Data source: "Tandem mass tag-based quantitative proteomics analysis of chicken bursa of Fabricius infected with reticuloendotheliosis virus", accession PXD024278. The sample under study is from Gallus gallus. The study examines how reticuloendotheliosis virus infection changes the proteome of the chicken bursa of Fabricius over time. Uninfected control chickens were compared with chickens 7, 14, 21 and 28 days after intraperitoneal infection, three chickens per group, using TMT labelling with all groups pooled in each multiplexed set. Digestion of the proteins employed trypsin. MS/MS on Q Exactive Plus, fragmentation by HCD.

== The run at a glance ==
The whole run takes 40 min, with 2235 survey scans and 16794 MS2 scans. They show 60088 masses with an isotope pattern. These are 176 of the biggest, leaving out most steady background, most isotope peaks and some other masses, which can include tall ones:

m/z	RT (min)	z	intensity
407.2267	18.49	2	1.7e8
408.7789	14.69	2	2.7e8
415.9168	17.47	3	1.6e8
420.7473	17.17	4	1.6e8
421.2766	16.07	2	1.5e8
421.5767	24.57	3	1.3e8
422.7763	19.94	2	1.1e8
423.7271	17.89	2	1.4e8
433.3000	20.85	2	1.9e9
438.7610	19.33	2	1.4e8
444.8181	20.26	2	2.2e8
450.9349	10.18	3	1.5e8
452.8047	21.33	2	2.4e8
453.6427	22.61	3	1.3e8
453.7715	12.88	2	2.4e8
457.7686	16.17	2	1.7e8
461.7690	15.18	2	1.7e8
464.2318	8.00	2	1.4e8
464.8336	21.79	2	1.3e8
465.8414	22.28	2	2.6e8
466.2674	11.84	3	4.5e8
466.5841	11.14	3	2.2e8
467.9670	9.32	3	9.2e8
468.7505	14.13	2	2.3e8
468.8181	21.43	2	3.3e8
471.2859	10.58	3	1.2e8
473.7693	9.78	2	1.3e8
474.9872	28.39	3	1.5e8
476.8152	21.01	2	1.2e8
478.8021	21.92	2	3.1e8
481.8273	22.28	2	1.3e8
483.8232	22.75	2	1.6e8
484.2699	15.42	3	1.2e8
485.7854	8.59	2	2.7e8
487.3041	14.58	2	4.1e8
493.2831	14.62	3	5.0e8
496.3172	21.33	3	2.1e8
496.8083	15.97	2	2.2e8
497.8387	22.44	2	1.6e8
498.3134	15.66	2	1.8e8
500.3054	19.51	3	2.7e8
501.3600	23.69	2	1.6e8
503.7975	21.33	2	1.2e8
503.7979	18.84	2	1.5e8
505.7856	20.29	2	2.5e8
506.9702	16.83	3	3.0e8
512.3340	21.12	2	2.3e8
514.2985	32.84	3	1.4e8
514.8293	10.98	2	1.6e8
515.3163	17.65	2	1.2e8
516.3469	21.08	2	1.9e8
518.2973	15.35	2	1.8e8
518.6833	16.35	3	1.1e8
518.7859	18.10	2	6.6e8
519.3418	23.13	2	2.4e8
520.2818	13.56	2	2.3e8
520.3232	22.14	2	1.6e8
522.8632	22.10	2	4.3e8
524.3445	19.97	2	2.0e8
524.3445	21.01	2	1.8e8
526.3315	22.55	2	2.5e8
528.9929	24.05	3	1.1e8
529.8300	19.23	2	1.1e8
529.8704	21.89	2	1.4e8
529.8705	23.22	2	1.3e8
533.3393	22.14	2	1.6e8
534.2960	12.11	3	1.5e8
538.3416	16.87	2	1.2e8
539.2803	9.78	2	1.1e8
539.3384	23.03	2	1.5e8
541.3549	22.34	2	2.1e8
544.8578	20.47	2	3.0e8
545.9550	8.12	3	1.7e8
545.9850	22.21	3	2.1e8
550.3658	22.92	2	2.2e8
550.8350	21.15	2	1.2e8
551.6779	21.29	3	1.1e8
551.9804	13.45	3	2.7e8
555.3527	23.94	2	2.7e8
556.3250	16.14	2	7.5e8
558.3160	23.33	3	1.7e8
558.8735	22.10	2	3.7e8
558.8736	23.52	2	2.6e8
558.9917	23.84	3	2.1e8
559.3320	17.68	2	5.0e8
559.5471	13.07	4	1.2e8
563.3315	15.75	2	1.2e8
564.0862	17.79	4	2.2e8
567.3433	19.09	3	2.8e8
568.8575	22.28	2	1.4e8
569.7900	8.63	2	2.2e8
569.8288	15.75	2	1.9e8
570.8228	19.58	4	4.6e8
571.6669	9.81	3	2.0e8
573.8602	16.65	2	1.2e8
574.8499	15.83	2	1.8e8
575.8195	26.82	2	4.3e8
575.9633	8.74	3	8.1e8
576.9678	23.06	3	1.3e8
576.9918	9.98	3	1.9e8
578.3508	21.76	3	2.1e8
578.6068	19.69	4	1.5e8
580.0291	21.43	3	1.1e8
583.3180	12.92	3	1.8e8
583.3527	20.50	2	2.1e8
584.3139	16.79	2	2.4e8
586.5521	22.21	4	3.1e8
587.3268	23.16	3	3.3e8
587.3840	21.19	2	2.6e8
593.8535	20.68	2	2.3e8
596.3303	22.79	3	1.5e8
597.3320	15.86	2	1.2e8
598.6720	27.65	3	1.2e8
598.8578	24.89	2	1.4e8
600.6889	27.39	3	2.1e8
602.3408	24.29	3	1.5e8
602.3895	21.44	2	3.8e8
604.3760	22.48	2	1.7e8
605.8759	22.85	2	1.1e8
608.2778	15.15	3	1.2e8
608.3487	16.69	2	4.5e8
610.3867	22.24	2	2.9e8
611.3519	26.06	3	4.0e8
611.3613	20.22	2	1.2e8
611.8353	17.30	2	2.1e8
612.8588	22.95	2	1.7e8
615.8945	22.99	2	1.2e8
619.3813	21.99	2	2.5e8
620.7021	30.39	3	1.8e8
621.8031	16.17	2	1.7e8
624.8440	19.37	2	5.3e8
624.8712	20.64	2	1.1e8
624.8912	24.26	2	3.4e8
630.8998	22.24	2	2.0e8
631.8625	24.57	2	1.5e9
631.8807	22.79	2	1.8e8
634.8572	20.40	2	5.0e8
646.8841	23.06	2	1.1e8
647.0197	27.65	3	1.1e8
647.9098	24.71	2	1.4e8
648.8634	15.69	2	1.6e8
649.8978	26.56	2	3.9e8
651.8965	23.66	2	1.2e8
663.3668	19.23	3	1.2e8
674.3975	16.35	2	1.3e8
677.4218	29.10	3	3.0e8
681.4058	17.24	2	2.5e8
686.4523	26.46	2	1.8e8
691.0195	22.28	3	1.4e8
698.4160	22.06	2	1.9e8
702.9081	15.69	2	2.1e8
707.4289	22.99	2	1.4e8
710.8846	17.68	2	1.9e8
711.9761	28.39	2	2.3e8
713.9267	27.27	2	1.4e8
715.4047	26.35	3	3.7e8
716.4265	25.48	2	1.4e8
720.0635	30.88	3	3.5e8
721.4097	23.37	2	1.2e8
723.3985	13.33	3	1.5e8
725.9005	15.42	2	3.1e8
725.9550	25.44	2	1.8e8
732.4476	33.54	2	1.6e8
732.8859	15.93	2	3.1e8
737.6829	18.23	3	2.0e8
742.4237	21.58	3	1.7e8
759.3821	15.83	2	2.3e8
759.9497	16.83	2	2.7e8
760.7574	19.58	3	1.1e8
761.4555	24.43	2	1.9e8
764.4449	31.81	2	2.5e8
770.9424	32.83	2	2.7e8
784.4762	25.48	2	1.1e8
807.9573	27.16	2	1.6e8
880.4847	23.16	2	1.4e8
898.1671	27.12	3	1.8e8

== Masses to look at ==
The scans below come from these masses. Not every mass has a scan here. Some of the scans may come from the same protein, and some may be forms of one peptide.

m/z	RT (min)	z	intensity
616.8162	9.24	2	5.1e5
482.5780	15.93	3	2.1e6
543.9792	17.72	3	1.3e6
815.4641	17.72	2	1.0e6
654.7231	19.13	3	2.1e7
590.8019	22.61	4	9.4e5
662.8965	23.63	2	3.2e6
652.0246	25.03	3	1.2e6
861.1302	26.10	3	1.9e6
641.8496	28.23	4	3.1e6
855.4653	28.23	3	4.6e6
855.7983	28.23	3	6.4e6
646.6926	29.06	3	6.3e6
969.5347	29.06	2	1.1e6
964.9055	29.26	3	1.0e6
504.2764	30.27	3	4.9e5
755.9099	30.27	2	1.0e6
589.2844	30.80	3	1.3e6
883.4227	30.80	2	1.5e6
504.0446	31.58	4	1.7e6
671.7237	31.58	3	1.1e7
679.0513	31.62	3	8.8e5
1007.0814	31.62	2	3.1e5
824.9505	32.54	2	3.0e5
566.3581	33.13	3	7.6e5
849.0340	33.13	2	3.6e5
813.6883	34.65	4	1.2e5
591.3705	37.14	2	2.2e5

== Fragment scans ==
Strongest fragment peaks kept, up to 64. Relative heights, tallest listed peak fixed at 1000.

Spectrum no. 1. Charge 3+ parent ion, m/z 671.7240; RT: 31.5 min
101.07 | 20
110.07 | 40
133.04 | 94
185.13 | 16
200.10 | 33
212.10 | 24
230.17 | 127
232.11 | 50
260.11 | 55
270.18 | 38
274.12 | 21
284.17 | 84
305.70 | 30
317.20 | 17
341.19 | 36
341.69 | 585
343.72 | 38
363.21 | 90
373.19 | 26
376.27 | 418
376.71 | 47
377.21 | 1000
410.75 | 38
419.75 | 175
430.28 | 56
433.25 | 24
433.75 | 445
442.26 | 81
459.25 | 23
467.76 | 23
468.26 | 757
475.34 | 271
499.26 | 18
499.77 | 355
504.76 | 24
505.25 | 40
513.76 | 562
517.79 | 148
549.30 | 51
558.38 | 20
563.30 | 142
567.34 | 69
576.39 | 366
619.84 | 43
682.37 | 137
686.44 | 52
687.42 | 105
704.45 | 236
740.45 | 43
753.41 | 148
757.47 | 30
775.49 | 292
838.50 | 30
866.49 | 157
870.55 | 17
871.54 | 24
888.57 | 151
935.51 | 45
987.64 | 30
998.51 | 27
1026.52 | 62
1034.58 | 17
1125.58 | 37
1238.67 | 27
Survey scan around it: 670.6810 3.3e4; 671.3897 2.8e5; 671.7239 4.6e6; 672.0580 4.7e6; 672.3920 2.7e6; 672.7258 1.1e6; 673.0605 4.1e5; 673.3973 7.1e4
Peptide matches:
#1 (+229.16)-SLHDALC(+57.02)VLAQTVK(+229.16) 99%
Protein: T-complex protein 1 subunit beta (CCT2, A0A8V0YCP2)
Ion assignments:
| m/z | ion |
|---|---|
| 377.21 | b5++ |
| 341.69 | b4++ |
| 513.76 | b7++ |
| 433.75 | b6++ |
| 376.27 | y1 |
| 576.39 | y3 |
| 775.49 | y5 |
| 475.34 | y2 |
| 704.45 | y4 |
| 866.49 | b6 |
| 888.57 | y6 |
| 753.41 | b5 |
| 563.30 | b8++ |
| 682.37 | b4 |
| 230.17 | whole tag |
| 687.42 | y4-NH3 |
| 133.04 | Imm-C(cam) |
| 284.17 | b3++ |
| 567.34 | b3 |
| 1026.52 | b7 |
| 430.28 | b2 |
| 260.11 | int C(+57.02)V |
| 686.44 | y4-H2O |
| 232.11 | int C(+57.02)V-CO |
| 619.84 | b9++ |
| 110.07 | Imm-H |
| 343.72 | y4-H2O++ |
| 1125.58 | b8 |
| 200.10 | int AQ |
| 757.47 | y5-H2O |
| 987.64 | y7 |
| 1238.67 | b9 |
| 373.19 | int LC(+57.02)V |
| 871.54 | y6-NH3 |
| 504.76 | b7-H2O++ |
| 274.12 | int LC(+57.02) |
| 558.38 | y3-H2O |
| 101.07 | Imm-Q |
| 870.55 | y6-H2O |
| 317.20 | b1 |
| 185.13 | int AL |

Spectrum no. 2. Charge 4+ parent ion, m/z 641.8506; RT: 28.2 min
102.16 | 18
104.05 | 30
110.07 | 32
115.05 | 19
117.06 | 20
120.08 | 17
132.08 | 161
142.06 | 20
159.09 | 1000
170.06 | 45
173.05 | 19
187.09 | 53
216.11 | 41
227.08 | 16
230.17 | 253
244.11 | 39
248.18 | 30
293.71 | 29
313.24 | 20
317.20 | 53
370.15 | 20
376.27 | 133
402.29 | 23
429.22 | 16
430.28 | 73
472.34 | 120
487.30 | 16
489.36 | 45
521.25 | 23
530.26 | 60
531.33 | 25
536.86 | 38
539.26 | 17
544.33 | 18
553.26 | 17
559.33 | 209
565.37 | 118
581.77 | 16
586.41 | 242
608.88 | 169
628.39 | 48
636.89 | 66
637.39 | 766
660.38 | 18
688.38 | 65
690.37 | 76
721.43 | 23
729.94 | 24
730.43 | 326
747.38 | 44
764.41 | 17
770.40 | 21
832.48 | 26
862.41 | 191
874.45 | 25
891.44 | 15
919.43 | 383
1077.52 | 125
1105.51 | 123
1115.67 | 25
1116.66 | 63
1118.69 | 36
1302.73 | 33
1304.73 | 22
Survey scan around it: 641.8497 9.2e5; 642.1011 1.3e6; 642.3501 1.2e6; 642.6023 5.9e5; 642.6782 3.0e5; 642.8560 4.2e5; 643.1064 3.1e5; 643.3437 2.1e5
Peptide matches:
#1 (+229.16)-SIEMGDGWWGSGEK(+229.16)PLK(+229.16) 99%
Protein: Epoxide hydrolase 1 (EPHX1L, E1C7F4)
Ion assignments:
| m/z | ion |
|---|---|
| 159.09 | Imm-W |
| 637.39 | y8++ |
| 919.43 | b7 |
| 730.43 | y9++ |
| 230.17 | whole tag |
| 586.41 | y3 |
| 559.33 | b3 |
| 862.41 | b6 |
| 608.88 | y7++ |
| 376.27 | y1 |
| 1077.52 | a8 |
| 1105.51 | b8 |
| 472.34 | y4++ |
| 565.37 | y6++ |
| 690.37 | b4 |
| 430.28 | b2 |
| 317.20 | b1 |
| 628.39 | y8-H2O++ |
| 489.36 | y2 |
| 747.38 | b5 |
| 216.11 | int GW-CO |
| 244.11 | int GW |
| 536.86 | y5++ |
| 104.05 | Imm-M |
| 293.71 | y3++ |
| 531.33 | a3 |
| 721.43 | y9-H2O++ |
| 402.29 | a2 |
| 173.05 | int GD |
| 544.33 | int GEK(+229.16) |
| 487.30 | int EK(+229.16) |
| 891.44 | a7 |

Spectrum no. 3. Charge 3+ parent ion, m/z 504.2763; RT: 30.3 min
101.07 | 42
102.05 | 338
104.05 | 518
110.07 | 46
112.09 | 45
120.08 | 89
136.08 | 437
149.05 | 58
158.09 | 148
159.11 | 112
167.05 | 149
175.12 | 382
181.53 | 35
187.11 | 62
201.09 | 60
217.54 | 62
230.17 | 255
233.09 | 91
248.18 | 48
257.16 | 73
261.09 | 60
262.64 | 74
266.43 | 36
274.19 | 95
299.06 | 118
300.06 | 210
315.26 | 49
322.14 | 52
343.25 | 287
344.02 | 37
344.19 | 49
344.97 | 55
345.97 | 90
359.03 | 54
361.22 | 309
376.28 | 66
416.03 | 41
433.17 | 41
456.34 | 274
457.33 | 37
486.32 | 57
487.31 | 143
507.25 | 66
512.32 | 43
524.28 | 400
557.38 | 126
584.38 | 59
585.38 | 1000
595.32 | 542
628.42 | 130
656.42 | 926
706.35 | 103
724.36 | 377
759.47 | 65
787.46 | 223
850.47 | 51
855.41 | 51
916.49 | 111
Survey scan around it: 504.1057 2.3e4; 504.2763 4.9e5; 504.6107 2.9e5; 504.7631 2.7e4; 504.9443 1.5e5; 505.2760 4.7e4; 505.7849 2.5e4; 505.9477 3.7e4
Peptide matches:
#1 (+229.16)-LLEAMEAYSVR 99%
Protein: UDP-glucose 4-epimerase (GALE, A0A8V0YTL8)
Ion assignments:
| m/z | ion |
|---|---|
| 585.38 | b3 |
| 656.42 | b4 |
| 595.32 | y5 |
| 104.05 | Imm-M |
| 136.08 | Imm-Y |
| 524.28 | y4 |
| 175.12 | y1 |
| 724.36 | y6 |
| 102.05 | Imm-E |
| 361.22 | y3 |
| 343.25 | b1 |
| 456.34 | b2 |
| 230.17 | whole tag |
| 787.46 | b5 |
| 158.09 | y1-NH3 |
| 628.42 | a4 |
| 557.38 | a3 |
| 159.11 | int SV-CO |
| 706.35 | y6-H2O |
| 274.19 | y2 |
| 233.09 | int ME-CO |
| 262.64 | y4++ |
| 257.16 | y2-NH3 |
| 507.25 | y4-NH3 |
| 759.47 | a5 |
| 187.11 | int SV |
| 201.09 | int EA |
| 261.09 | int ME |
| 322.14 | int AYS |
| 855.41 | y7 |
| 344.19 | y3-NH3 |
| 315.26 | a1 |
| 112.09 | Imm-R-NH3 |

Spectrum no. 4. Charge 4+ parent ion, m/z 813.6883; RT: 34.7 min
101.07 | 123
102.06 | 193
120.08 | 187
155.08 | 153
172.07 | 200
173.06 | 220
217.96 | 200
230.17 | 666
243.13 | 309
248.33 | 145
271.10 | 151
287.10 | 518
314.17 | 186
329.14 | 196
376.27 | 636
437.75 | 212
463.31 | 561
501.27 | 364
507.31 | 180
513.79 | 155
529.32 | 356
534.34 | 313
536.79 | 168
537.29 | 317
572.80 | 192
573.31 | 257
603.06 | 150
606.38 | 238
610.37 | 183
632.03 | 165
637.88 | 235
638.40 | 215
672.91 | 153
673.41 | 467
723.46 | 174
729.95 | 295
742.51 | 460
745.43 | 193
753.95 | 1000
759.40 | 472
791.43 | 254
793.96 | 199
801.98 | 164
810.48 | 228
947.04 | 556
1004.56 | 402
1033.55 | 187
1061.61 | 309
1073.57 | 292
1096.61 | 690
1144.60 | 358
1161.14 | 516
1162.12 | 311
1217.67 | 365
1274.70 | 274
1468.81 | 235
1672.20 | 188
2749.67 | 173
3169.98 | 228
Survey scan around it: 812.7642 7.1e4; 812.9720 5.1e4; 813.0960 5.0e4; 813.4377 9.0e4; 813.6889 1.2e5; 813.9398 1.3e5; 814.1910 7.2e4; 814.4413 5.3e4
Peptide matches: no reliable match

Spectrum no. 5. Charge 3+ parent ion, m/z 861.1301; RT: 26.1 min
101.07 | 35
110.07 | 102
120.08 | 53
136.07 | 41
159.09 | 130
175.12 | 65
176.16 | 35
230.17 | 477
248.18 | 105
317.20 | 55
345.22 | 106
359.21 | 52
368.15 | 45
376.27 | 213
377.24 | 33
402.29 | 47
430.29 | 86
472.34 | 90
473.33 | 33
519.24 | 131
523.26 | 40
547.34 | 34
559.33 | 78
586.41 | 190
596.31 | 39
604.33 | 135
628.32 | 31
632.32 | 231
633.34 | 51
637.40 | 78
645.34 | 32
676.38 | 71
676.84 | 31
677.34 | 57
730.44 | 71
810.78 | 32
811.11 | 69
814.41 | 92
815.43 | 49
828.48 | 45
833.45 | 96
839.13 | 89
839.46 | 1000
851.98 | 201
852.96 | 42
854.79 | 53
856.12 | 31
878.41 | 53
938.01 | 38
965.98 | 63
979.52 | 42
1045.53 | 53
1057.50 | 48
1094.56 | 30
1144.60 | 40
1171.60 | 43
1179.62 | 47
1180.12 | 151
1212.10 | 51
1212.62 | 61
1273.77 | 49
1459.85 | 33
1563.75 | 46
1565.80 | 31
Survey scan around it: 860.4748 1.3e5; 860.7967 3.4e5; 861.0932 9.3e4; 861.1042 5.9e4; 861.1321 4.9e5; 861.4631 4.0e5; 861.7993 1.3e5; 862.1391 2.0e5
Peptide matches:
#1 (+229.16)-SIEM(+15.99)GDGWWGSGEK(+229.16)PLK(+229.16) isolated at M+1 99%
Protein: Epoxide hydrolase 1 (EPHX1L, E1C7F4)
Ion assignments:
| m/z | ion |
|---|---|
| 839.46 | precursor-CH4SO+++ |
| 230.17 | whole tag |
| 376.27 | y1 |
| 851.98 | y11++ |
| 586.41 | y3 |
| 159.09 | Imm-W |
| 814.41 | b6-CH4SO |
| 472.34 | y4++ |
| 430.29 | b2 |
| 637.40 | y8++ |
| 559.33 | b3 |
| 730.44 | y9++ |
| 317.20 | b1 |
| 878.41 | b6 |
| 854.79 | precursor-H2O+++ |
| 1273.77 | y8 |
| 402.29 | a2 |
| 938.01 | y13++ |
| 1459.85 | y9 |
| 1094.56 | b16-NH3++ |

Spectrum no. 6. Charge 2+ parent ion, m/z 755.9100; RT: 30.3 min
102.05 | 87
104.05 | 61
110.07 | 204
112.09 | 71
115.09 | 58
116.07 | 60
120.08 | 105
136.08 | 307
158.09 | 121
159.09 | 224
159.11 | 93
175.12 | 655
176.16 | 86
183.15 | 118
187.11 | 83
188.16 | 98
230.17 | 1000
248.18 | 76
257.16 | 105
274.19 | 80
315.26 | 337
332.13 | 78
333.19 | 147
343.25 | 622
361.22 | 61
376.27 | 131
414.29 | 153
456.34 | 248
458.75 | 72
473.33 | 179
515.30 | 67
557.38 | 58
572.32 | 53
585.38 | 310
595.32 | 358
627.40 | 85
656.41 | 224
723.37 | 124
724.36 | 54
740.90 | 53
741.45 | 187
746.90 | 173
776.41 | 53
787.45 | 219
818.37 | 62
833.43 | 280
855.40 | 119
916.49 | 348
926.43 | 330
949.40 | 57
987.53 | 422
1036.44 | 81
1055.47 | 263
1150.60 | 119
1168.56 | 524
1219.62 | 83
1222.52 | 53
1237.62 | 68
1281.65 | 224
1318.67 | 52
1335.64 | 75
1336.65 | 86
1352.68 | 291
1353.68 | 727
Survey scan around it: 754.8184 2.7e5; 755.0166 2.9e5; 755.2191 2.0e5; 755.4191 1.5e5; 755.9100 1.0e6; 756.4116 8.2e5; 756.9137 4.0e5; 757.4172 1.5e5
The same neutral mass as scan 3, at another charge and at about the same time. Recurring here: that scan's b4, b5, y1, y2, y3, y5, y6 and y7.
Peptide matches:
#1 (+229.16)-LLEAMEAYSVR 99%
Protein: UDP-glucose 4-epimerase (GALE, A0A8V0YTL8)
Ion assignments:
| m/z | ion |
|---|---|
| 230.17 | whole tag |
| 175.12 | y1 |
| 343.25 | b1 |
| 1168.56 | y10 |
| 987.53 | b7 |
| 595.32 | y5 |
| 916.49 | b6 |
| 315.26 | a1 |
| 926.43 | y8 |
| 585.38 | b3 |
| 136.08 | Imm-Y |
| 1055.47 | y9 |
| 456.34 | b2 |
| 656.41 | b4 |
| 787.45 | b5 |
| 746.90 | precursor-H2O++ |
| 158.09 | y1-NH3 |
| 1150.60 | b8 |
| 855.40 | y7 |
| 257.16 | y2-NH3 |
| 159.11 | int SV-CO |
| 102.05 | Imm-E |
| 1219.62 | b9-H2O |
| 187.11 | int SV |
| 274.19 | y2 |
| 332.13 | int EAM |
| 112.09 | Imm-R-NH3 |
| 1237.62 | b9 |
| 361.22 | y3 |
| 104.05 | Imm-M |
| 557.38 | a3 |
| 724.36 | y6 |

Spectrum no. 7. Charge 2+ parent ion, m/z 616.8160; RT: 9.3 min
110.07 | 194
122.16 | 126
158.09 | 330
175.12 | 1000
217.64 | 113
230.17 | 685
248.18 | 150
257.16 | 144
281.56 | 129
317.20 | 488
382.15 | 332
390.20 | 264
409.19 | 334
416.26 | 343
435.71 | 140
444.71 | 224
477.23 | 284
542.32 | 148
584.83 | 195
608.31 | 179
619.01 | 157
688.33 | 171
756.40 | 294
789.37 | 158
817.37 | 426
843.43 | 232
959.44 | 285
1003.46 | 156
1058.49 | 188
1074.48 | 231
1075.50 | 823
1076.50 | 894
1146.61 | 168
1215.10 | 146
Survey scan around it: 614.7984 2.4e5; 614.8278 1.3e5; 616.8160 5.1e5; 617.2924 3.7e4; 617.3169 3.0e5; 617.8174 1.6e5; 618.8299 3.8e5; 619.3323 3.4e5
Peptide matches:
#1 (+229.16)-C(+57.02)SPNEAAVR 95%
Protein: Hyaluronan and proteoglycan link protein 1 (HAPLN1, P07354)
Ion assignments:
| m/z | ion |
|---|---|
| 175.12 | y1 |
| 230.17 | whole tag |
| 817.37 | b5 |
| 416.26 | y4 |
| 158.09 | y1-NH3 |
| 756.40 | y7 |
| 959.44 | b7 |
| 477.23 | b2 |
| 390.20 | b1 |
| 843.43 | y8 |
| 688.33 | b4 |
| 789.37 | a5 |
| 257.16 | y2-NH3 |

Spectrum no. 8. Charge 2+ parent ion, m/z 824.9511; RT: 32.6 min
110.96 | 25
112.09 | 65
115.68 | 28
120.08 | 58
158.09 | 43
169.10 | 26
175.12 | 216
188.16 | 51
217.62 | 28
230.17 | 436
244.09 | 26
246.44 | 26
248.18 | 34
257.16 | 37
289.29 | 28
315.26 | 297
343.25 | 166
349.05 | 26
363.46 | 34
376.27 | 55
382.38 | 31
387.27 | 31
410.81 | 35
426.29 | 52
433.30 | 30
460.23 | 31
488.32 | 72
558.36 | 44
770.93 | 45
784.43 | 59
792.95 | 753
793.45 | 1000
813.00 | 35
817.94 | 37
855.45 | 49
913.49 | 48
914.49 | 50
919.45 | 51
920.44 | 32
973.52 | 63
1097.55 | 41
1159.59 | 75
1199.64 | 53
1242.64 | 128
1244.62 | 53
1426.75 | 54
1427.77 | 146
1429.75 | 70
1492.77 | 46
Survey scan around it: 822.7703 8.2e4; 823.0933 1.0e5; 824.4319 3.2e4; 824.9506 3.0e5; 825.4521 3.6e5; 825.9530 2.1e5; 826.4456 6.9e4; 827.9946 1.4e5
Peptide matches:
#1 (+229.16)-IM(+15.99)WNELETLVR 99%
Protein: Integrator complex subunit 13 (INTS13, F1P1V8)
Ion assignments:
| m/z | ion |
|---|---|
| 793.45 | precursor-CH4SO++ M+1 |
| 792.95 | precursor-CH4SO++ |
| 230.17 | whole tag |
| 315.26 | a1 |
| 175.12 | y1 |
| 343.25 | b1 |
| 1242.64 | y10-CH4SO |
| 488.32 | y4 |
| 112.09 | Imm-R-NH3 |
| 973.52 | y8 |
| 1244.62 | b8-H2O |
| 426.29 | b2-CH4SO |
| 919.45 | b5 |
| 855.45 | b5-CH4SO |
| 158.09 | y1-NH3 |
| 257.16 | y2-NH3 |
| 387.27 | y3 |

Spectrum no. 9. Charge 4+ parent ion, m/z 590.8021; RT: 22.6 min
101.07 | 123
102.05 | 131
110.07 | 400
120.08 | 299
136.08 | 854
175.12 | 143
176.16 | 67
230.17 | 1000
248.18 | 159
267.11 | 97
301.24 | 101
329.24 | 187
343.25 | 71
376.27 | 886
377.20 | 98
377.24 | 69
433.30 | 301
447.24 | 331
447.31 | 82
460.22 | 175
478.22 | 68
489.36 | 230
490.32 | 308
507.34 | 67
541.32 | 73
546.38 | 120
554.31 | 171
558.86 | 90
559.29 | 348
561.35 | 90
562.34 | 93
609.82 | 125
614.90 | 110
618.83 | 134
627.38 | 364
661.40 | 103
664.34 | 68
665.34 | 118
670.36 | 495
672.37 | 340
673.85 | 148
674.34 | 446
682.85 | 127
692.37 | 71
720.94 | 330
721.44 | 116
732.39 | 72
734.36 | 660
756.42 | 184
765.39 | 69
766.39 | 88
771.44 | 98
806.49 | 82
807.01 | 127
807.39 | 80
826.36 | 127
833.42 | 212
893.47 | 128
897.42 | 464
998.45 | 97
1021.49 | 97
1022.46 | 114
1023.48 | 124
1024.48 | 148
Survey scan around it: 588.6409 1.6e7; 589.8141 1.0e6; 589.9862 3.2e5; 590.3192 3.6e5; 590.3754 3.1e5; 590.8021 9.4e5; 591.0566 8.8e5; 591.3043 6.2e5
Peptide matches:
#1 (+229.16)-M(+15.99)LEDYVQETIHEHNK(+229.16) 99%
Protein: Integrator complex subunit 13 (INTS13, F1P1V8)
Ion assignments:
| m/z | ion |
|---|---|
| 230.17 | whole tag |
| 376.27 | y1 |
| 136.08 | Imm-Y |
| 734.36 | b4 |
| 670.36 | b4-CH4SO |
| 897.42 | b5 |
| 674.34 | y9-NH3++ |
| 110.07 | Imm-H |
| 627.38 | y3 |
| 447.24 | y5++ |
| 490.32 | y2 |
| 833.42 | b5-CH4SO |
| 756.42 | y4 |
| 554.31 | y7++ |
| 673.85 | y9-H2O++ |
| 618.83 | y8++ |
| 102.05 | Imm-E |
| 893.47 | y5 |
| 682.85 | y9++ |
| 609.82 | y8-H2O++ |
| 101.07 | Imm-Q |
| 377.20 | b1 |
| 267.11 | int HE |
| 732.39 | y10++ |

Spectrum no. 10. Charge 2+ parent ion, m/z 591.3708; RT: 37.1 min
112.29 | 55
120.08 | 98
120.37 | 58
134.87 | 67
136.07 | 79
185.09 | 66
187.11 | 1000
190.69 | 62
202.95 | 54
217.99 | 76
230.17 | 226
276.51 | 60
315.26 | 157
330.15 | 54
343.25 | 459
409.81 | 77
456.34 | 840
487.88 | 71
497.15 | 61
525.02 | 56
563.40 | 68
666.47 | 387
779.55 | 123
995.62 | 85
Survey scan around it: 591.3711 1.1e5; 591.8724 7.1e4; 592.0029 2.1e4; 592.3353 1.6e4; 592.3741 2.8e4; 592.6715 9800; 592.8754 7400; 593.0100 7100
Peptide matches:
#1 (+229.16)-IIPLLTDPA 98%
Protein: Epoxide hydrolase 1 (EPHX1L, E1C7F4)
Ion assignments:
| m/z | ion |
|---|---|
| 187.11 | y2 |
| 456.34 | b2 |
| 343.25 | b1 |
| 666.47 | b4 |
| 230.17 | whole tag |
| 315.26 | a1 |
| 779.55 | b5 |
| 995.62 | b7 |

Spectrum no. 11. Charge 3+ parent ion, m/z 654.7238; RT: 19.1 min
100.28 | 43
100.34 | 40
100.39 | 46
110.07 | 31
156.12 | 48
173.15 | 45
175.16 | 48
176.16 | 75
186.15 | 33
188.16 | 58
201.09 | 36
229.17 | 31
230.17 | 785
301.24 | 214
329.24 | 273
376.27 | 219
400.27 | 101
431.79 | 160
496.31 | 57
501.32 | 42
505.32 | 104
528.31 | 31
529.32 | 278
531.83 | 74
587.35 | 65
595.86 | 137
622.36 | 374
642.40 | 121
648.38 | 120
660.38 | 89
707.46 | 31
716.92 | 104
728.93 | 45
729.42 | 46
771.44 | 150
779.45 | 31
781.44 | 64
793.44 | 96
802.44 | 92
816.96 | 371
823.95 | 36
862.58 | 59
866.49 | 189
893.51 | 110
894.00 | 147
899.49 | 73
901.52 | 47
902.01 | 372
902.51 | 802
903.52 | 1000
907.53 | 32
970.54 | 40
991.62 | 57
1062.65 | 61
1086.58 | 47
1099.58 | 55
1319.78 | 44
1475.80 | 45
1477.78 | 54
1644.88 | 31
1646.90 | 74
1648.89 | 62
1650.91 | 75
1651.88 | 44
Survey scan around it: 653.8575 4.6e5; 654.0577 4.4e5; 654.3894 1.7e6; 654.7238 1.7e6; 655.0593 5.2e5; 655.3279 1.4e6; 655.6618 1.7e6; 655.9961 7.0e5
Peptide matches:
#1 (+229.16)-VAEIEQAEK(+229.16)EK(+229.16) isolated at M+1 99%
Protein: T-complex protein 1 subunit beta (CCT2, A0A8V0YCP2)
Ion assignments:
| m/z | ion |
|---|---|
| 230.17 | whole tag |
| 816.96 | y10++ |
| 529.32 | b3 |
| 329.24 | b1 |
| 376.27 | y1 |
| 301.24 | a1 |
| 431.79 | y3++ |
| 771.44 | b5 |
| 595.86 | y6++ |
| 642.40 | b4 |
| 648.38 | precursor-H2O+++ |
| 716.92 | y8++ |
| 505.32 | y2 |
| 400.27 | b2 |
| 793.44 | b10++ |
| 660.38 | y7++ |
| 531.83 | y5++ |
| 899.49 | b6 |
| 781.44 | y9++ |
| 1062.65 | y5 |
| 862.58 | y3 |
| 991.62 | y4 |
| 496.31 | y4++ |
| 1099.58 | b8 |
| 728.93 | b9++ |
| 501.32 | a3 |
| 970.54 | b7 |

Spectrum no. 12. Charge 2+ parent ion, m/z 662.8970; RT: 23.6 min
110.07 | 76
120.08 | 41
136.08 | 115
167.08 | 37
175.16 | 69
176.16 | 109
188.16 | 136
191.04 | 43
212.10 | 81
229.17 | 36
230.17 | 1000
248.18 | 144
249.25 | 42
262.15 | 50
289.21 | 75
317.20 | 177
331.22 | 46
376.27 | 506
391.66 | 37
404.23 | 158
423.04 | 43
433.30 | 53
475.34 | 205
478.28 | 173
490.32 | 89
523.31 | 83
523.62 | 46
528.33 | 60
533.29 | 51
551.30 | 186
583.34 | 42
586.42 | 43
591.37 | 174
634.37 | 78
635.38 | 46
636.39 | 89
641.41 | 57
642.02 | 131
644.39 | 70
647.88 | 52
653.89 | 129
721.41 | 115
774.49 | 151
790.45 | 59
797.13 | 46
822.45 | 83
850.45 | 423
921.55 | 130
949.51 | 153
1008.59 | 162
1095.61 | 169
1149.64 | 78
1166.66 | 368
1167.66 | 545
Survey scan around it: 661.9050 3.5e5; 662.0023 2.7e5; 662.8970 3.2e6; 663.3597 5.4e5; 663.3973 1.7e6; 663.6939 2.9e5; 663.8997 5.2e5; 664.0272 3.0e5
Peptide matches:
#1 (+229.16)-SSFLGEVK(+229.16) 99%
Protein: Vacuolar protein sorting 13 homolog A (VPS13A, A0A8V0YYF0)
Ion assignments:
| m/z | ion |
|---|---|
| 230.17 | whole tag |
| 376.27 | y1 |
| 850.45 | b6 |
| 475.34 | y2 |
| 551.30 | b3 |
| 317.20 | b1 |
| 1008.59 | y7 |
| 404.23 | b2 |
| 949.51 | b7 |
| 774.49 | y5 |
| 653.89 | precursor-H2O++ |
| 721.41 | b5 |
| 523.31 | a3 |
| 822.45 | a6 |
| 289.21 | a1 |
| 533.29 | b3-H2O |
| 120.08 | Imm-F |

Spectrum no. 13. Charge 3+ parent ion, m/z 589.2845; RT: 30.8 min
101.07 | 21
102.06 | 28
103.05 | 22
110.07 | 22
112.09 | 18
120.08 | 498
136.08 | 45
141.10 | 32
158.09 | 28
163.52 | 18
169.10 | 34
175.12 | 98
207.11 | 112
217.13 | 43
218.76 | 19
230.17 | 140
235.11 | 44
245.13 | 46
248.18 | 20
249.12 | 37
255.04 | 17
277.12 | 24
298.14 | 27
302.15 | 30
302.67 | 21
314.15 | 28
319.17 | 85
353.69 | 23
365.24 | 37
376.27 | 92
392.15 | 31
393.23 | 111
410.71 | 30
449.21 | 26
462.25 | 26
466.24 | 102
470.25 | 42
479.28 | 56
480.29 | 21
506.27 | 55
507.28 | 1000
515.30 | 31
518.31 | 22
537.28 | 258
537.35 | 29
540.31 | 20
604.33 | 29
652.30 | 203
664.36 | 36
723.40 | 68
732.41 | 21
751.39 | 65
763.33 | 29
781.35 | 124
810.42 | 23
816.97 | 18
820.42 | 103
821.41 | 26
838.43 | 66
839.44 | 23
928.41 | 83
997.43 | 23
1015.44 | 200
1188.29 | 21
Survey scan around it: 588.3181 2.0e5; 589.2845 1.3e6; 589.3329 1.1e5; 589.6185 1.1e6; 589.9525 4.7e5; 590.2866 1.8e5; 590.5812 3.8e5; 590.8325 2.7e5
Peptide matches:
#1 (+229.16)-YNPFSFEDAFGSR 99%
Protein: ADP-ribosylation factor GTPase-activating protein 2 (ARFGAP2, A0A1D5PQF9)
Ion assignments:
| m/z | ion |
|---|---|
| 507.28 | b2 |
| 120.08 | Imm-F |
| 537.28 | y5 |
| 652.30 | y6 |
| 1015.44 | y9 |
| 230.17 | whole tag |
| 781.35 | y7 |
| 207.11 | int FS-CO |
| 393.23 | b1 |
| 820.42 | b5-H2O |
| 466.24 | y4 |
| 175.12 | y1 |
| 319.17 | y3 |
| 928.41 | y8 |
| 723.40 | a4 |
| 838.43 | b5 |
| 751.39 | b4 |
| 479.28 | a2 |
| 245.13 | y2-NH3 |
| 136.08 | Imm-Y |
| 235.11 | int FS |
| 365.24 | a1 |
| 249.12 | int FE-CO |
| 392.15 | int FED |
| 302.15 | y3-NH3 |
| 604.33 | b3 |
| 763.33 | y7-H2O |
| 102.06 | Imm-E |
| 158.09 | y1-NH3 |
| 449.21 | y4-NH3 |
| 821.41 | b5-NH3 |
| 277.12 | int FE |
| 997.43 | y9-H2O |
| 112.09 | Imm-R-NH3 |

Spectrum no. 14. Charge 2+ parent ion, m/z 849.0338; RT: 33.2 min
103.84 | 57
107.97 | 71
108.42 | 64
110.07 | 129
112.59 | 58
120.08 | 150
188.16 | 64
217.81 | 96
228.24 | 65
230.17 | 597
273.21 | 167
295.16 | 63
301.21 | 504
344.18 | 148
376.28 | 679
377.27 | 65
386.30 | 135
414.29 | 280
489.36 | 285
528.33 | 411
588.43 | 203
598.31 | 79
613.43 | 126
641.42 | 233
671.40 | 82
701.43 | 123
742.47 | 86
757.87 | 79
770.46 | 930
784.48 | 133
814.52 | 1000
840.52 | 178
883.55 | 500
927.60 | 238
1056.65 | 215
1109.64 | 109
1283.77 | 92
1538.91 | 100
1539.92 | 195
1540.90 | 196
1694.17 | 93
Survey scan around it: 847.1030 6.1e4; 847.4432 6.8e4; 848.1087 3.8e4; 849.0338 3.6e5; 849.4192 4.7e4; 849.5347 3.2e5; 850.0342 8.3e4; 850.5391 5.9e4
Peptide matches:
#1 (+229.16)-AINIEIPEVLK(+229.16) 99%
Protein: MSL complex subunit 3 (MSL3, A0A1D5PS75)
Ion assignments:
| m/z | ion |
|---|---|
| 814.52 | y5 |
| 770.46 | b5 |
| 376.28 | y1 |
| 230.17 | whole tag |
| 301.21 | b1 |
| 883.55 | b6 |
| 528.33 | b3 |
| 489.36 | y2 |
| 414.29 | b2 |
| 927.60 | y6 |
| 641.42 | b4 |
| 1056.65 | y7 |
| 588.43 | y3 |
| 840.52 | precursor-NH3++ |
| 273.21 | a1 |
| 386.30 | a2 |
| 1109.64 | b8 |
| 1283.77 | y9 |

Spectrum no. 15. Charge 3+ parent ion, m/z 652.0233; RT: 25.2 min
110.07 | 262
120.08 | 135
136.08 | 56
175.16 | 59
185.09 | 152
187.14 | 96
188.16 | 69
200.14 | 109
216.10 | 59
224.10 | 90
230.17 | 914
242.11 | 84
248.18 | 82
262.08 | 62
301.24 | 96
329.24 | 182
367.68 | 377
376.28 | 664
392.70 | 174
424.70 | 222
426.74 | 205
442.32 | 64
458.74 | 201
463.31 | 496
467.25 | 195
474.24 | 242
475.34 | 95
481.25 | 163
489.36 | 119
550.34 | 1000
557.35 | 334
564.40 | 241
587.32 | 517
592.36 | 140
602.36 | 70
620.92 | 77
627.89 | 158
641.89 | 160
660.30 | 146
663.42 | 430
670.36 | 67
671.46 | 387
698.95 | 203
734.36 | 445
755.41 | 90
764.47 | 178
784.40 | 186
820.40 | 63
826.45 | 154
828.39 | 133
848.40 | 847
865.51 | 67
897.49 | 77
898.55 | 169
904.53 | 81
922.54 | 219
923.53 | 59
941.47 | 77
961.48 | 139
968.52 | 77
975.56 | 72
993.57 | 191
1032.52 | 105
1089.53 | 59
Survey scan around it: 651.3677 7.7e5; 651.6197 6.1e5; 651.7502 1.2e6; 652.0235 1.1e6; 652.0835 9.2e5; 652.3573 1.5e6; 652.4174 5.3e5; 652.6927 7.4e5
Peptide matches:
#1 (+229.16)-EDLM(+15.99)NIAGTTLSSK(+229.16) 99%
Protein: T-complex protein 1 subunit beta (CCT2, A0A8V0YCP2)
Ion assignments:
| m/z | ion |
|---|---|
| 550.34 | y3 |
| 230.17 | whole tag |
| 848.40 | b5 |
| 376.28 | y1 |
| 587.32 | b3 |
| 463.31 | y2 |
| 734.36 | b4 |
| 663.42 | y4 |
| 474.24 | b2 |
| 922.54 | y7 |
| 993.57 | y8 |
| 764.47 | y5 |
| 961.48 | b6 |
| 1032.52 | b7 |
| 904.53 | y7-H2O |
| 968.52 | b7-CH4SO |
| 975.56 | y8-H2O |
| 865.51 | y6 |
| 670.36 | b4-CH4SO |
| 262.08 | int M(+15.99)N |

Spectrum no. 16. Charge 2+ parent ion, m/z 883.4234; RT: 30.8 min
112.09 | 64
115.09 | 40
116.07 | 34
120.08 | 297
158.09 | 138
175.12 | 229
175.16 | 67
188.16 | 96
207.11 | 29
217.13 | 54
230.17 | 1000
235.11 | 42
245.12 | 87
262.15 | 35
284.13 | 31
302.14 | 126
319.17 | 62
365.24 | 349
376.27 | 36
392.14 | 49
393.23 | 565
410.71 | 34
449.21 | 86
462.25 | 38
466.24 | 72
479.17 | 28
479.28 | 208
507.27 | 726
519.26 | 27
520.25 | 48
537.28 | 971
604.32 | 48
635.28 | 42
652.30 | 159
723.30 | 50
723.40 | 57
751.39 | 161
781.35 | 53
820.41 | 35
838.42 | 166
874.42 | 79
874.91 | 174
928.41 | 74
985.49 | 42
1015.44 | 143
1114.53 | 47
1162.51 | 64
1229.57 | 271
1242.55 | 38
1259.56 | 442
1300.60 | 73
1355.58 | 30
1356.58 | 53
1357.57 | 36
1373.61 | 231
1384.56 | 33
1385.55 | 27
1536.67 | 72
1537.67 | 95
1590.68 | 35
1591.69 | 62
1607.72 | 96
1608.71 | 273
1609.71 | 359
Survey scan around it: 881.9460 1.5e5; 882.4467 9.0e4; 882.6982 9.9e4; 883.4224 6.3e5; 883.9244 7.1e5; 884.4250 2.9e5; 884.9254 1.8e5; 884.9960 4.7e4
The same neutral mass as scan 13, in a different charge state and at about the same time. The peaks in common include scan 13's y1, y3, y4, y5, y6, y7, y8 and y9.
Peptide matches:
#1 (+229.16)-YNPFSFEDAFGSR 99%
Protein: ADP-ribosylation factor GTPase-activating protein 2 (ARFGAP2, A0A1D5PQF9)
Ion assignments:
| m/z | ion |
|---|---|
| 230.17 | whole tag |
| 537.28 | y5 |
| 507.27 | b2 |
| 393.23 | b1 |
| 1259.56 | y11 |
| 365.24 | a1 |
| 120.08 | Imm-F |
| 1229.57 | b8 |
| 1373.61 | y12 |
| 175.12 | y1 |
| 479.28 | a2 |
| 874.91 | precursor-NH3++ |
| 838.42 | b5 |
| 751.39 | b4 |
| 652.30 | y6 |
| 1015.44 | y9 |
| 158.09 | y1-NH3 |
| 302.14 | y3-NH3 |
| 245.12 | y2-NH3 |
| 449.21 | y4-NH3 |
| 874.42 | precursor-H2O++ |
| 928.41 | y8 |
| 1300.60 | b9 |
| 466.24 | y4 |
| 112.09 | Imm-R-NH3 |
| 1162.51 | y10 |
| 319.17 | y3 |
| 723.40 | a4 |
| 781.35 | y7 |
| 1356.58 | y12-NH3 |
| 723.30 | int PFSFED |
| 392.14 | int FED |
| 604.32 | b3 |
| 520.25 | y5-NH3 |
| 1114.53 | b7 |
| 985.49 | b6 |
| 635.28 | y6-NH3 |
| 235.11 | int FS |
| 1242.55 | y11-NH3 |
| 262.15 | y2 |
| 820.41 | b5-H2O |
| 207.11 | int FS-CO |
| 479.17 | int SFED |
| 519.26 | y5-H2O |

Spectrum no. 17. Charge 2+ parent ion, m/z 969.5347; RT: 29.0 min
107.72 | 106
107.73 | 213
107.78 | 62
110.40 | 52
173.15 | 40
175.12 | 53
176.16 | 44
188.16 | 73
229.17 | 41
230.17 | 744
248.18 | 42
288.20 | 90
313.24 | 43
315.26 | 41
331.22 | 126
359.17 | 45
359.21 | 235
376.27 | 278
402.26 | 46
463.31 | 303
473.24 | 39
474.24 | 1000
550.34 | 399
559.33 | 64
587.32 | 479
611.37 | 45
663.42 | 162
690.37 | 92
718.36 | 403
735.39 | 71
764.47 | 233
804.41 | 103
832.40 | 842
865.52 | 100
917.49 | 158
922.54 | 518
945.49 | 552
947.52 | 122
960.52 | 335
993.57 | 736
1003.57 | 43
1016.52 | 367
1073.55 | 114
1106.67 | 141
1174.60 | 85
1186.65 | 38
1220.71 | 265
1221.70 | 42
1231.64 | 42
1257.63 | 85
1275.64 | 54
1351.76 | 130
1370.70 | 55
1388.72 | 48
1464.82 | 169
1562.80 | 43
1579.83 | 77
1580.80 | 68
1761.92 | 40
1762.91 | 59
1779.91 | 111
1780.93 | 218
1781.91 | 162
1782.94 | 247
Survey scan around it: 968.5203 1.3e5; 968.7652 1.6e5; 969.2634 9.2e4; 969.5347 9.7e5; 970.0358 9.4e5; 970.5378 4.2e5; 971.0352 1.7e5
Relative to scan 15, the neutral mass is about 15.99 Da lighter. Shared peaks include that scan's y1, y2, y3, y4, y5, y6, y7 and y8. Shifted by that mass: that scan's b4 to 718.36, b5 to 832.40, b6 to 945.49, b7 to 1016.52.
Peptide matches:
#1 (+229.16)-EDLMNIAGTTLSSK(+229.16) 99%
Protein: T-complex protein 1 subunit beta (CCT2, A0A8V0YCP2)
Ion assignments:
| m/z | ion |
|---|---|
| 474.24 | b2 |
| 832.40 | b5 |
| 230.17 | whole tag |
| 993.57 | y8 |
| 945.49 | b6 |
| 922.54 | y7 |
| 587.32 | b3 |
| 718.36 | b4 |
| 550.34 | y3 |
| 1016.52 | b7 |
| 960.52 | precursor-H2O++ |
| 463.31 | y2 |
| 376.27 | y1 |
| 1220.71 | y10 |
| 359.21 | b1 |
| 764.47 | y5 |
| 1464.82 | y12 |
| 663.42 | y4 |
| 917.49 | a6 |
| 331.22 | a1 |
| 1073.55 | b8 |
| 804.41 | a5 |
| 865.52 | y6 |
| 690.37 | a4 |
| 1174.60 | b9 |
| 1257.63 | b10-H2O |
| 559.33 | a3 |
| 1275.64 | b10 |
| 1388.72 | b11 |
| 359.17 | int LMN |
| 1562.80 | b13 |

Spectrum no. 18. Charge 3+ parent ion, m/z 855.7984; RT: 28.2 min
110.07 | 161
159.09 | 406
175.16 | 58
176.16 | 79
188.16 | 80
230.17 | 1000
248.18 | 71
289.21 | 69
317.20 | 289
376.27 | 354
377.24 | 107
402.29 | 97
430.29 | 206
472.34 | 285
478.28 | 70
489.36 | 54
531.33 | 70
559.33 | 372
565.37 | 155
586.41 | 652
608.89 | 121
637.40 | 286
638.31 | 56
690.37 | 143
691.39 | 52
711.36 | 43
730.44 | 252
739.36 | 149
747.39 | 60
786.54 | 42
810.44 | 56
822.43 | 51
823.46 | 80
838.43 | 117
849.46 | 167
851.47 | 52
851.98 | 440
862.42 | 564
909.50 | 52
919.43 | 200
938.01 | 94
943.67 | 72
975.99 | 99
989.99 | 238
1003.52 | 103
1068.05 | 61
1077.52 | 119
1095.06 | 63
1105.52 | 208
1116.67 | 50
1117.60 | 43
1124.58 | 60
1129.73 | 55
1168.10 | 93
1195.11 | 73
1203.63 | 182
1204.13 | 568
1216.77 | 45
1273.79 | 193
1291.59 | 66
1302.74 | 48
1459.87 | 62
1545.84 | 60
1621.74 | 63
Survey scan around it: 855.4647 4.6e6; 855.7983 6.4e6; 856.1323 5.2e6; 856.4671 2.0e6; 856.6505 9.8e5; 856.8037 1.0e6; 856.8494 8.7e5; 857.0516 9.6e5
Peptide matches:
#1 (+229.16)-SIEMGDGWWGSGEK(+229.16)PLK(+229.16) isolated at M+1 99%
Protein: Epoxide hydrolase 1 (EPHX1L, E1C7F4)
Ion assignments:
| m/z | ion |
|---|---|
| 230.17 | whole tag |
| 586.41 | y3 |
| 862.42 | b6 |
| 851.98 | y11++ |
| 159.09 | Imm-W |
| 559.33 | b3 |
| 376.27 | y1 |
| 317.20 | b1 |
| 637.40 | y8++ |
| 472.34 | y4++ |
| 730.44 | y9++ |
| 989.99 | b14++ |
| 1105.52 | b8 |
| 430.29 | b2 |
| 919.43 | b7 |
| 1273.79 | y8 |
| 849.46 | precursor-H2O+++ |
| 565.37 | y6++ |
| 690.37 | b4 |
| 608.89 | y7++ |
| 1077.52 | a8 |
| 1003.52 | y14++ |
| 402.29 | a2 |
| 938.01 | y13++ |
| 943.67 | y4 |
| 531.33 | a3 |
| 289.21 | a1 |
| 1291.59 | b9 |
| 1095.06 | b16++ |
| 1459.87 | y9 |
| 1068.05 | y15++ |
| 747.39 | b5 |
| 1124.58 | y16++ |
| 1129.73 | y6 |
| 489.36 | y2 |
| 909.50 | y12++ |
| 1216.77 | y7 |

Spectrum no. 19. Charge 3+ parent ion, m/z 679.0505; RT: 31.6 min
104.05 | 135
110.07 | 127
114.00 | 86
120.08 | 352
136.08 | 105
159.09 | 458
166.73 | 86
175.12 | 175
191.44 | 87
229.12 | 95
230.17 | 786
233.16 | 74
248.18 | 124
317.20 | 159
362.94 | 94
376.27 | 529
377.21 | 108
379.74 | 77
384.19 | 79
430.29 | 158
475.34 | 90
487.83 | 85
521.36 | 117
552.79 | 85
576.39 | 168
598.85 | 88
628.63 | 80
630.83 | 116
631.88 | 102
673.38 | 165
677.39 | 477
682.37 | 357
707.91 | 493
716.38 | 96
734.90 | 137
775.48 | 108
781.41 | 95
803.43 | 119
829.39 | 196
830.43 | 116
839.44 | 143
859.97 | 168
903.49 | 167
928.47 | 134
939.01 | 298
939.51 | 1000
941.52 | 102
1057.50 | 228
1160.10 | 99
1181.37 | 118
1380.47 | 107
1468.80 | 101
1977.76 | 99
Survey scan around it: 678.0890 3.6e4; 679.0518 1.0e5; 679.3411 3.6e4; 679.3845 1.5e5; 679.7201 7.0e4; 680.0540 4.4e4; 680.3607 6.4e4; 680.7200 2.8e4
Peptide matches: not identified

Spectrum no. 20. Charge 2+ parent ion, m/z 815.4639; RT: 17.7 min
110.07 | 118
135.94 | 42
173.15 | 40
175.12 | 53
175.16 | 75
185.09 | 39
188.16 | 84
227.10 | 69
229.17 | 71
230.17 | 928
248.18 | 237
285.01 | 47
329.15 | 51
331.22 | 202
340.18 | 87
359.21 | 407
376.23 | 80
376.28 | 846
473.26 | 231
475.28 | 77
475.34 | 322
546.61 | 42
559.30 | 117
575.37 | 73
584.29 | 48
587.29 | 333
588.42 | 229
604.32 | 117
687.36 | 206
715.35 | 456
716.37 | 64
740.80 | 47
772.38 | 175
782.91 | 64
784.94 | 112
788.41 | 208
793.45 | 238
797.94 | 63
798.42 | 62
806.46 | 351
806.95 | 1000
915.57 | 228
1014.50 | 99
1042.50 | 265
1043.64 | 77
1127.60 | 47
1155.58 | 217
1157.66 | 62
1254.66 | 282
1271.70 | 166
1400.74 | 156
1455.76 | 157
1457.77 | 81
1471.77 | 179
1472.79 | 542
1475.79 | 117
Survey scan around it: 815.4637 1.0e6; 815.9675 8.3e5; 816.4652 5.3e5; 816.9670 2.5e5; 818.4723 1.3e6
Peptide matches:
#1 (+229.16)-ENNQTPELVK(+229.16) 99%
Protein: Vacuolar protein sorting 13 homolog A (VPS13A, A0A8V0YYF0)
Ion assignments:
| m/z | ion |
|---|---|
| 806.95 | precursor-NH3++ |
| 230.17 | whole tag |
| 376.28 | y1 |
| 715.35 | b4 |
| 359.21 | b1 |
| 806.46 | precursor-H2O++ |
| 587.29 | b3 |
| 475.34 | y2 |
| 1254.66 | b9 |
| 1042.50 | b7 |
| 473.26 | b2 |
| 588.42 | y3 |
| 915.57 | y6 |
| 1155.58 | b8 |
| 687.36 | a4 |
| 331.22 | a1 |
| 1271.70 | y9 |
| 559.30 | a3 |
| 1014.50 | a7 |
| 340.18 | int PEL |
| 1043.64 | y7 |
| 227.10 | int PE |
| 1157.66 | y8 |

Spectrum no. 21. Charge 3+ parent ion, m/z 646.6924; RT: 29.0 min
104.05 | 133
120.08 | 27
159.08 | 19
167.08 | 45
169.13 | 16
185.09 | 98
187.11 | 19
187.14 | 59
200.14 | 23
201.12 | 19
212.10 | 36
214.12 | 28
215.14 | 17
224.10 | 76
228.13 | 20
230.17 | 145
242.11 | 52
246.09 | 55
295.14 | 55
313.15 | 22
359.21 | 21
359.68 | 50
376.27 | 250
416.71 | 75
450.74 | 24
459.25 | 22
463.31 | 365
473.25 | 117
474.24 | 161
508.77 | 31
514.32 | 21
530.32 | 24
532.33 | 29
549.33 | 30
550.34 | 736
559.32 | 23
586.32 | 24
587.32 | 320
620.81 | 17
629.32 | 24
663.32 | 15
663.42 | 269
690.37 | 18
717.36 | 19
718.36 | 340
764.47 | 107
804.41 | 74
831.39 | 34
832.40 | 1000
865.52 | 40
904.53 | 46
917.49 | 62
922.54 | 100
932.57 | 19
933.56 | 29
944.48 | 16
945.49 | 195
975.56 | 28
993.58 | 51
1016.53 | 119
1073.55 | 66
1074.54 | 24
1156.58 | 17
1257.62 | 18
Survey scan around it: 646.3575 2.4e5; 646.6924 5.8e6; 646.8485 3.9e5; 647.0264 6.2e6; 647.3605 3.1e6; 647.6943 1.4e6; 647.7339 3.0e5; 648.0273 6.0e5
Same neutral mass as scan 17, in a different charge state and at about the same time. The peaks in common include scan 17's y1, y2, y3, y4, y5, y6, y7 and y8.
Peptide matches:
#1 (+229.16)-EDLMNIAGTTLSSK(+229.16) 99%
Protein: T-complex protein 1 subunit beta (CCT2, A0A8V0YCP2)
Ion assignments:
| m/z | ion |
|---|---|
| 832.40 | b5 |
| 550.34 | y3 |
| 463.31 | y2 |
| 718.36 | b4 |
| 587.32 | b3 |
| 663.42 | y4 |
| 376.27 | y1 |
| 945.49 | b6 |
| 474.24 | b2 |
| 230.17 | whole tag |
| 104.05 | Imm-M |
| 1016.53 | b7 |
| 764.47 | y5 |
| 922.54 | y7 |
| 804.41 | a5 |
| 1073.55 | b8 |
| 917.49 | a6 |
| 187.14 | int TL-CO |
| 246.09 | int MN |
| 993.58 | y8 |
| 904.53 | y7-H2O |
| 865.52 | y6 |
| 532.33 | y3-H2O |
| 975.56 | y8-H2O |
| 559.32 | a3 |
| 200.14 | int NI-CO |
| 359.21 | b1 |
| 228.13 | int NI |
| 201.12 | int LS |
| 159.08 | int GT |
| 690.37 | a4 |
| 1156.58 | b9-H2O |
| 215.14 | int TL |

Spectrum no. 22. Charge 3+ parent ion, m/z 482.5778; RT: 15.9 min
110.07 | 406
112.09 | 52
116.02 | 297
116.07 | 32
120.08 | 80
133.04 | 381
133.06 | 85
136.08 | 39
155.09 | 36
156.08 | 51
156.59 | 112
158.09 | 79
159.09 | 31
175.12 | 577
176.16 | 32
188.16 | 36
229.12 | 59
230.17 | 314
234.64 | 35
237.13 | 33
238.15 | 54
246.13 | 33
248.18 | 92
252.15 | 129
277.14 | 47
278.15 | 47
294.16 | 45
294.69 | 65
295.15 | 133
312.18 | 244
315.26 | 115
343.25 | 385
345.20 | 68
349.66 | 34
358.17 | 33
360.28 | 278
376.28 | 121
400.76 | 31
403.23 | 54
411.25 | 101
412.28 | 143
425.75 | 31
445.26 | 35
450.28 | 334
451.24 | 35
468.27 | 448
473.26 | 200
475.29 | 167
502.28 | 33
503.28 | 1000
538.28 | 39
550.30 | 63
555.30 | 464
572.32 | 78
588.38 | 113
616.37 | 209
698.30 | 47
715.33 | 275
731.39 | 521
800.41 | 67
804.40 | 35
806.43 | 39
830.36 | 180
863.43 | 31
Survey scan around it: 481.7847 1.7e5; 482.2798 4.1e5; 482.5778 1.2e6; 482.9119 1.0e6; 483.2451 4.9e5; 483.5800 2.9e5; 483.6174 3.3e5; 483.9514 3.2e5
Peptide matches:
#1 (+229.16)-LC(+57.02)IDC(+57.02)SGVHR 99%
Protein: ADP-ribosylation factor GTPase-activating protein 2 (ARFGAP2, A0A1D5PQF9)
Ion assignments:
| m/z | ion |
|---|---|
| 503.28 | b2 |
| 175.12 | y1 |
| 731.39 | b4 |
| 555.30 | y5 |
| 468.27 | y4 |
| 110.07 | Imm-H |
| 343.25 | b1 |
| 133.04 | Imm-C(cam) |
| 230.17 | whole tag |
| 715.33 | y6 |
| 312.18 | y2 |
| 616.37 | b3 |
| 830.36 | y7 |
| 475.29 | a2 |
| 295.15 | y2-NH3 |
| 315.26 | a1 |
| 588.38 | a3 |
| 156.59 | y2++ |
| 411.25 | y3 |
| 158.09 | y1-NH3 |
| 229.12 | int ID |
| 112.09 | Imm-R-NH3 |
| 278.15 | y5++ |
| 698.30 | y6-NH3 |
| 538.28 | y5-NH3 |
| 234.64 | y4++ |
| 451.24 | y4-NH3 |
| 349.66 | y6-NH3++ |
| 358.17 | y6++ |
| 237.13 | int VH |

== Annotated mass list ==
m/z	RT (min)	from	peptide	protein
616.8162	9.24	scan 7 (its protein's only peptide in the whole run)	(+229.16)-C(+57.02)SPNEAAVR	HAPLN1 (rests on one peptide)
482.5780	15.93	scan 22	(+229.16)-LC(+57.02)IDC(+57.02)SGVHR	ARFGAP2
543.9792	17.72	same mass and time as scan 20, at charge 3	(+229.16)-ENNQTPELVK(+229.16)	VPS13A
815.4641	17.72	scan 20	(+229.16)-ENNQTPELVK(+229.16)	VPS13A
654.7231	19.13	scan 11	(+229.16)-VAEIEQAEK(+229.16)EK(+229.16) isolated at M+1	CCT2
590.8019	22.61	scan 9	(+229.16)-M(+15.99)LEDYVQETIHEHNK(+229.16)	INTS13
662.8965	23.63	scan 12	(+229.16)-SSFLGEVK(+229.16)	VPS13A
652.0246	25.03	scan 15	(+229.16)-EDLM(+15.99)NIAGTTLSSK(+229.16)	CCT2
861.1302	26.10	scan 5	(+229.16)-SIEM(+15.99)GDGWWGSGEK(+229.16)PLK(+229.16) isolated at M+1	EPHX1L
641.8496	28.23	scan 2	(+229.16)-SIEMGDGWWGSGEK(+229.16)PLK(+229.16)	EPHX1L
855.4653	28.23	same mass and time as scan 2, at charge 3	(+229.16)-SIEMGDGWWGSGEK(+229.16)PLK(+229.16)	EPHX1L
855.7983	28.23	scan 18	(+229.16)-SIEMGDGWWGSGEK(+229.16)PLK(+229.16) isolated at M+1	EPHX1L
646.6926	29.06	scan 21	(+229.16)-EDLMNIAGTTLSSK(+229.16)	CCT2
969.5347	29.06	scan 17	(+229.16)-EDLMNIAGTTLSSK(+229.16)	CCT2
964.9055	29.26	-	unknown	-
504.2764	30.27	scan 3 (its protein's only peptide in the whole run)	(+229.16)-LLEAMEAYSVR	GALE (rests on one peptide)
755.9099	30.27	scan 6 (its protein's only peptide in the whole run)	(+229.16)-LLEAMEAYSVR	GALE (rests on one peptide)
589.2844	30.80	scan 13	(+229.16)-YNPFSFEDAFGSR	ARFGAP2
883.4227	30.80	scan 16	(+229.16)-YNPFSFEDAFGSR	ARFGAP2
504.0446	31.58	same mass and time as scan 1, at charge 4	(+229.16)-SLHDALC(+57.02)VLAQTVK(+229.16)	CCT2
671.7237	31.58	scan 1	(+229.16)-SLHDALC(+57.02)VLAQTVK(+229.16)	CCT2
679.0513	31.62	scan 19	unknown	-
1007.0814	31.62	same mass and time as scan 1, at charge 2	(+229.16)-SLHDALC(+57.02)VLAQTVK(+229.16)	CCT2
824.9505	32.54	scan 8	(+229.16)-IM(+15.99)WNELETLVR	INTS13
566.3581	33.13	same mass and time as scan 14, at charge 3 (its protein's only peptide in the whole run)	(+229.16)-AINIEIPEVLK(+229.16)	MSL3 (rests on one peptide)
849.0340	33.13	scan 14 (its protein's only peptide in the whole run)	(+229.16)-AINIEIPEVLK(+229.16)	MSL3 (rests on one peptide)
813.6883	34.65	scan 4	unknown	-
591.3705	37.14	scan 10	(+229.16)-IIPLLTDPA	EPHX1L

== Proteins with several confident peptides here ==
- Scans 1, 11, 15, 17 and 21: 3 peptides of T-complex protein 1 subunit beta (CCT2, A0A8V0YCP2). These scans cover residues 169-182, 276-286 and 401-414 of its 547 residues.
- Scans 2, 5, 10 and 18: 2 peptides of Epoxide hydrolase 1 (EPHX1L, E1C7F4). These scans cover residues 53-69 and 188-196 of its 486 residues.
- Scans 8 and 9: 2 peptides of Integrator complex subunit 13 (INTS13, F1P1V8). These scans cover residues 193-207 and 550-560 of its 725 residues.
- Scans 12 and 20: 2 peptides of Vacuolar protein sorting 13 homolog A (VPS13A, A0A8V0YYF0). These scans cover residues 504-513 and 1775-1782 of its 3209 residues.
- Scans 13, 16 and 22: 2 peptides of ADP-ribosylation factor GTPase-activating protein 2 (ARFGAP2, A0A1D5PQF9). These scans cover residues 46-55 and 382-394 of its 540 residues.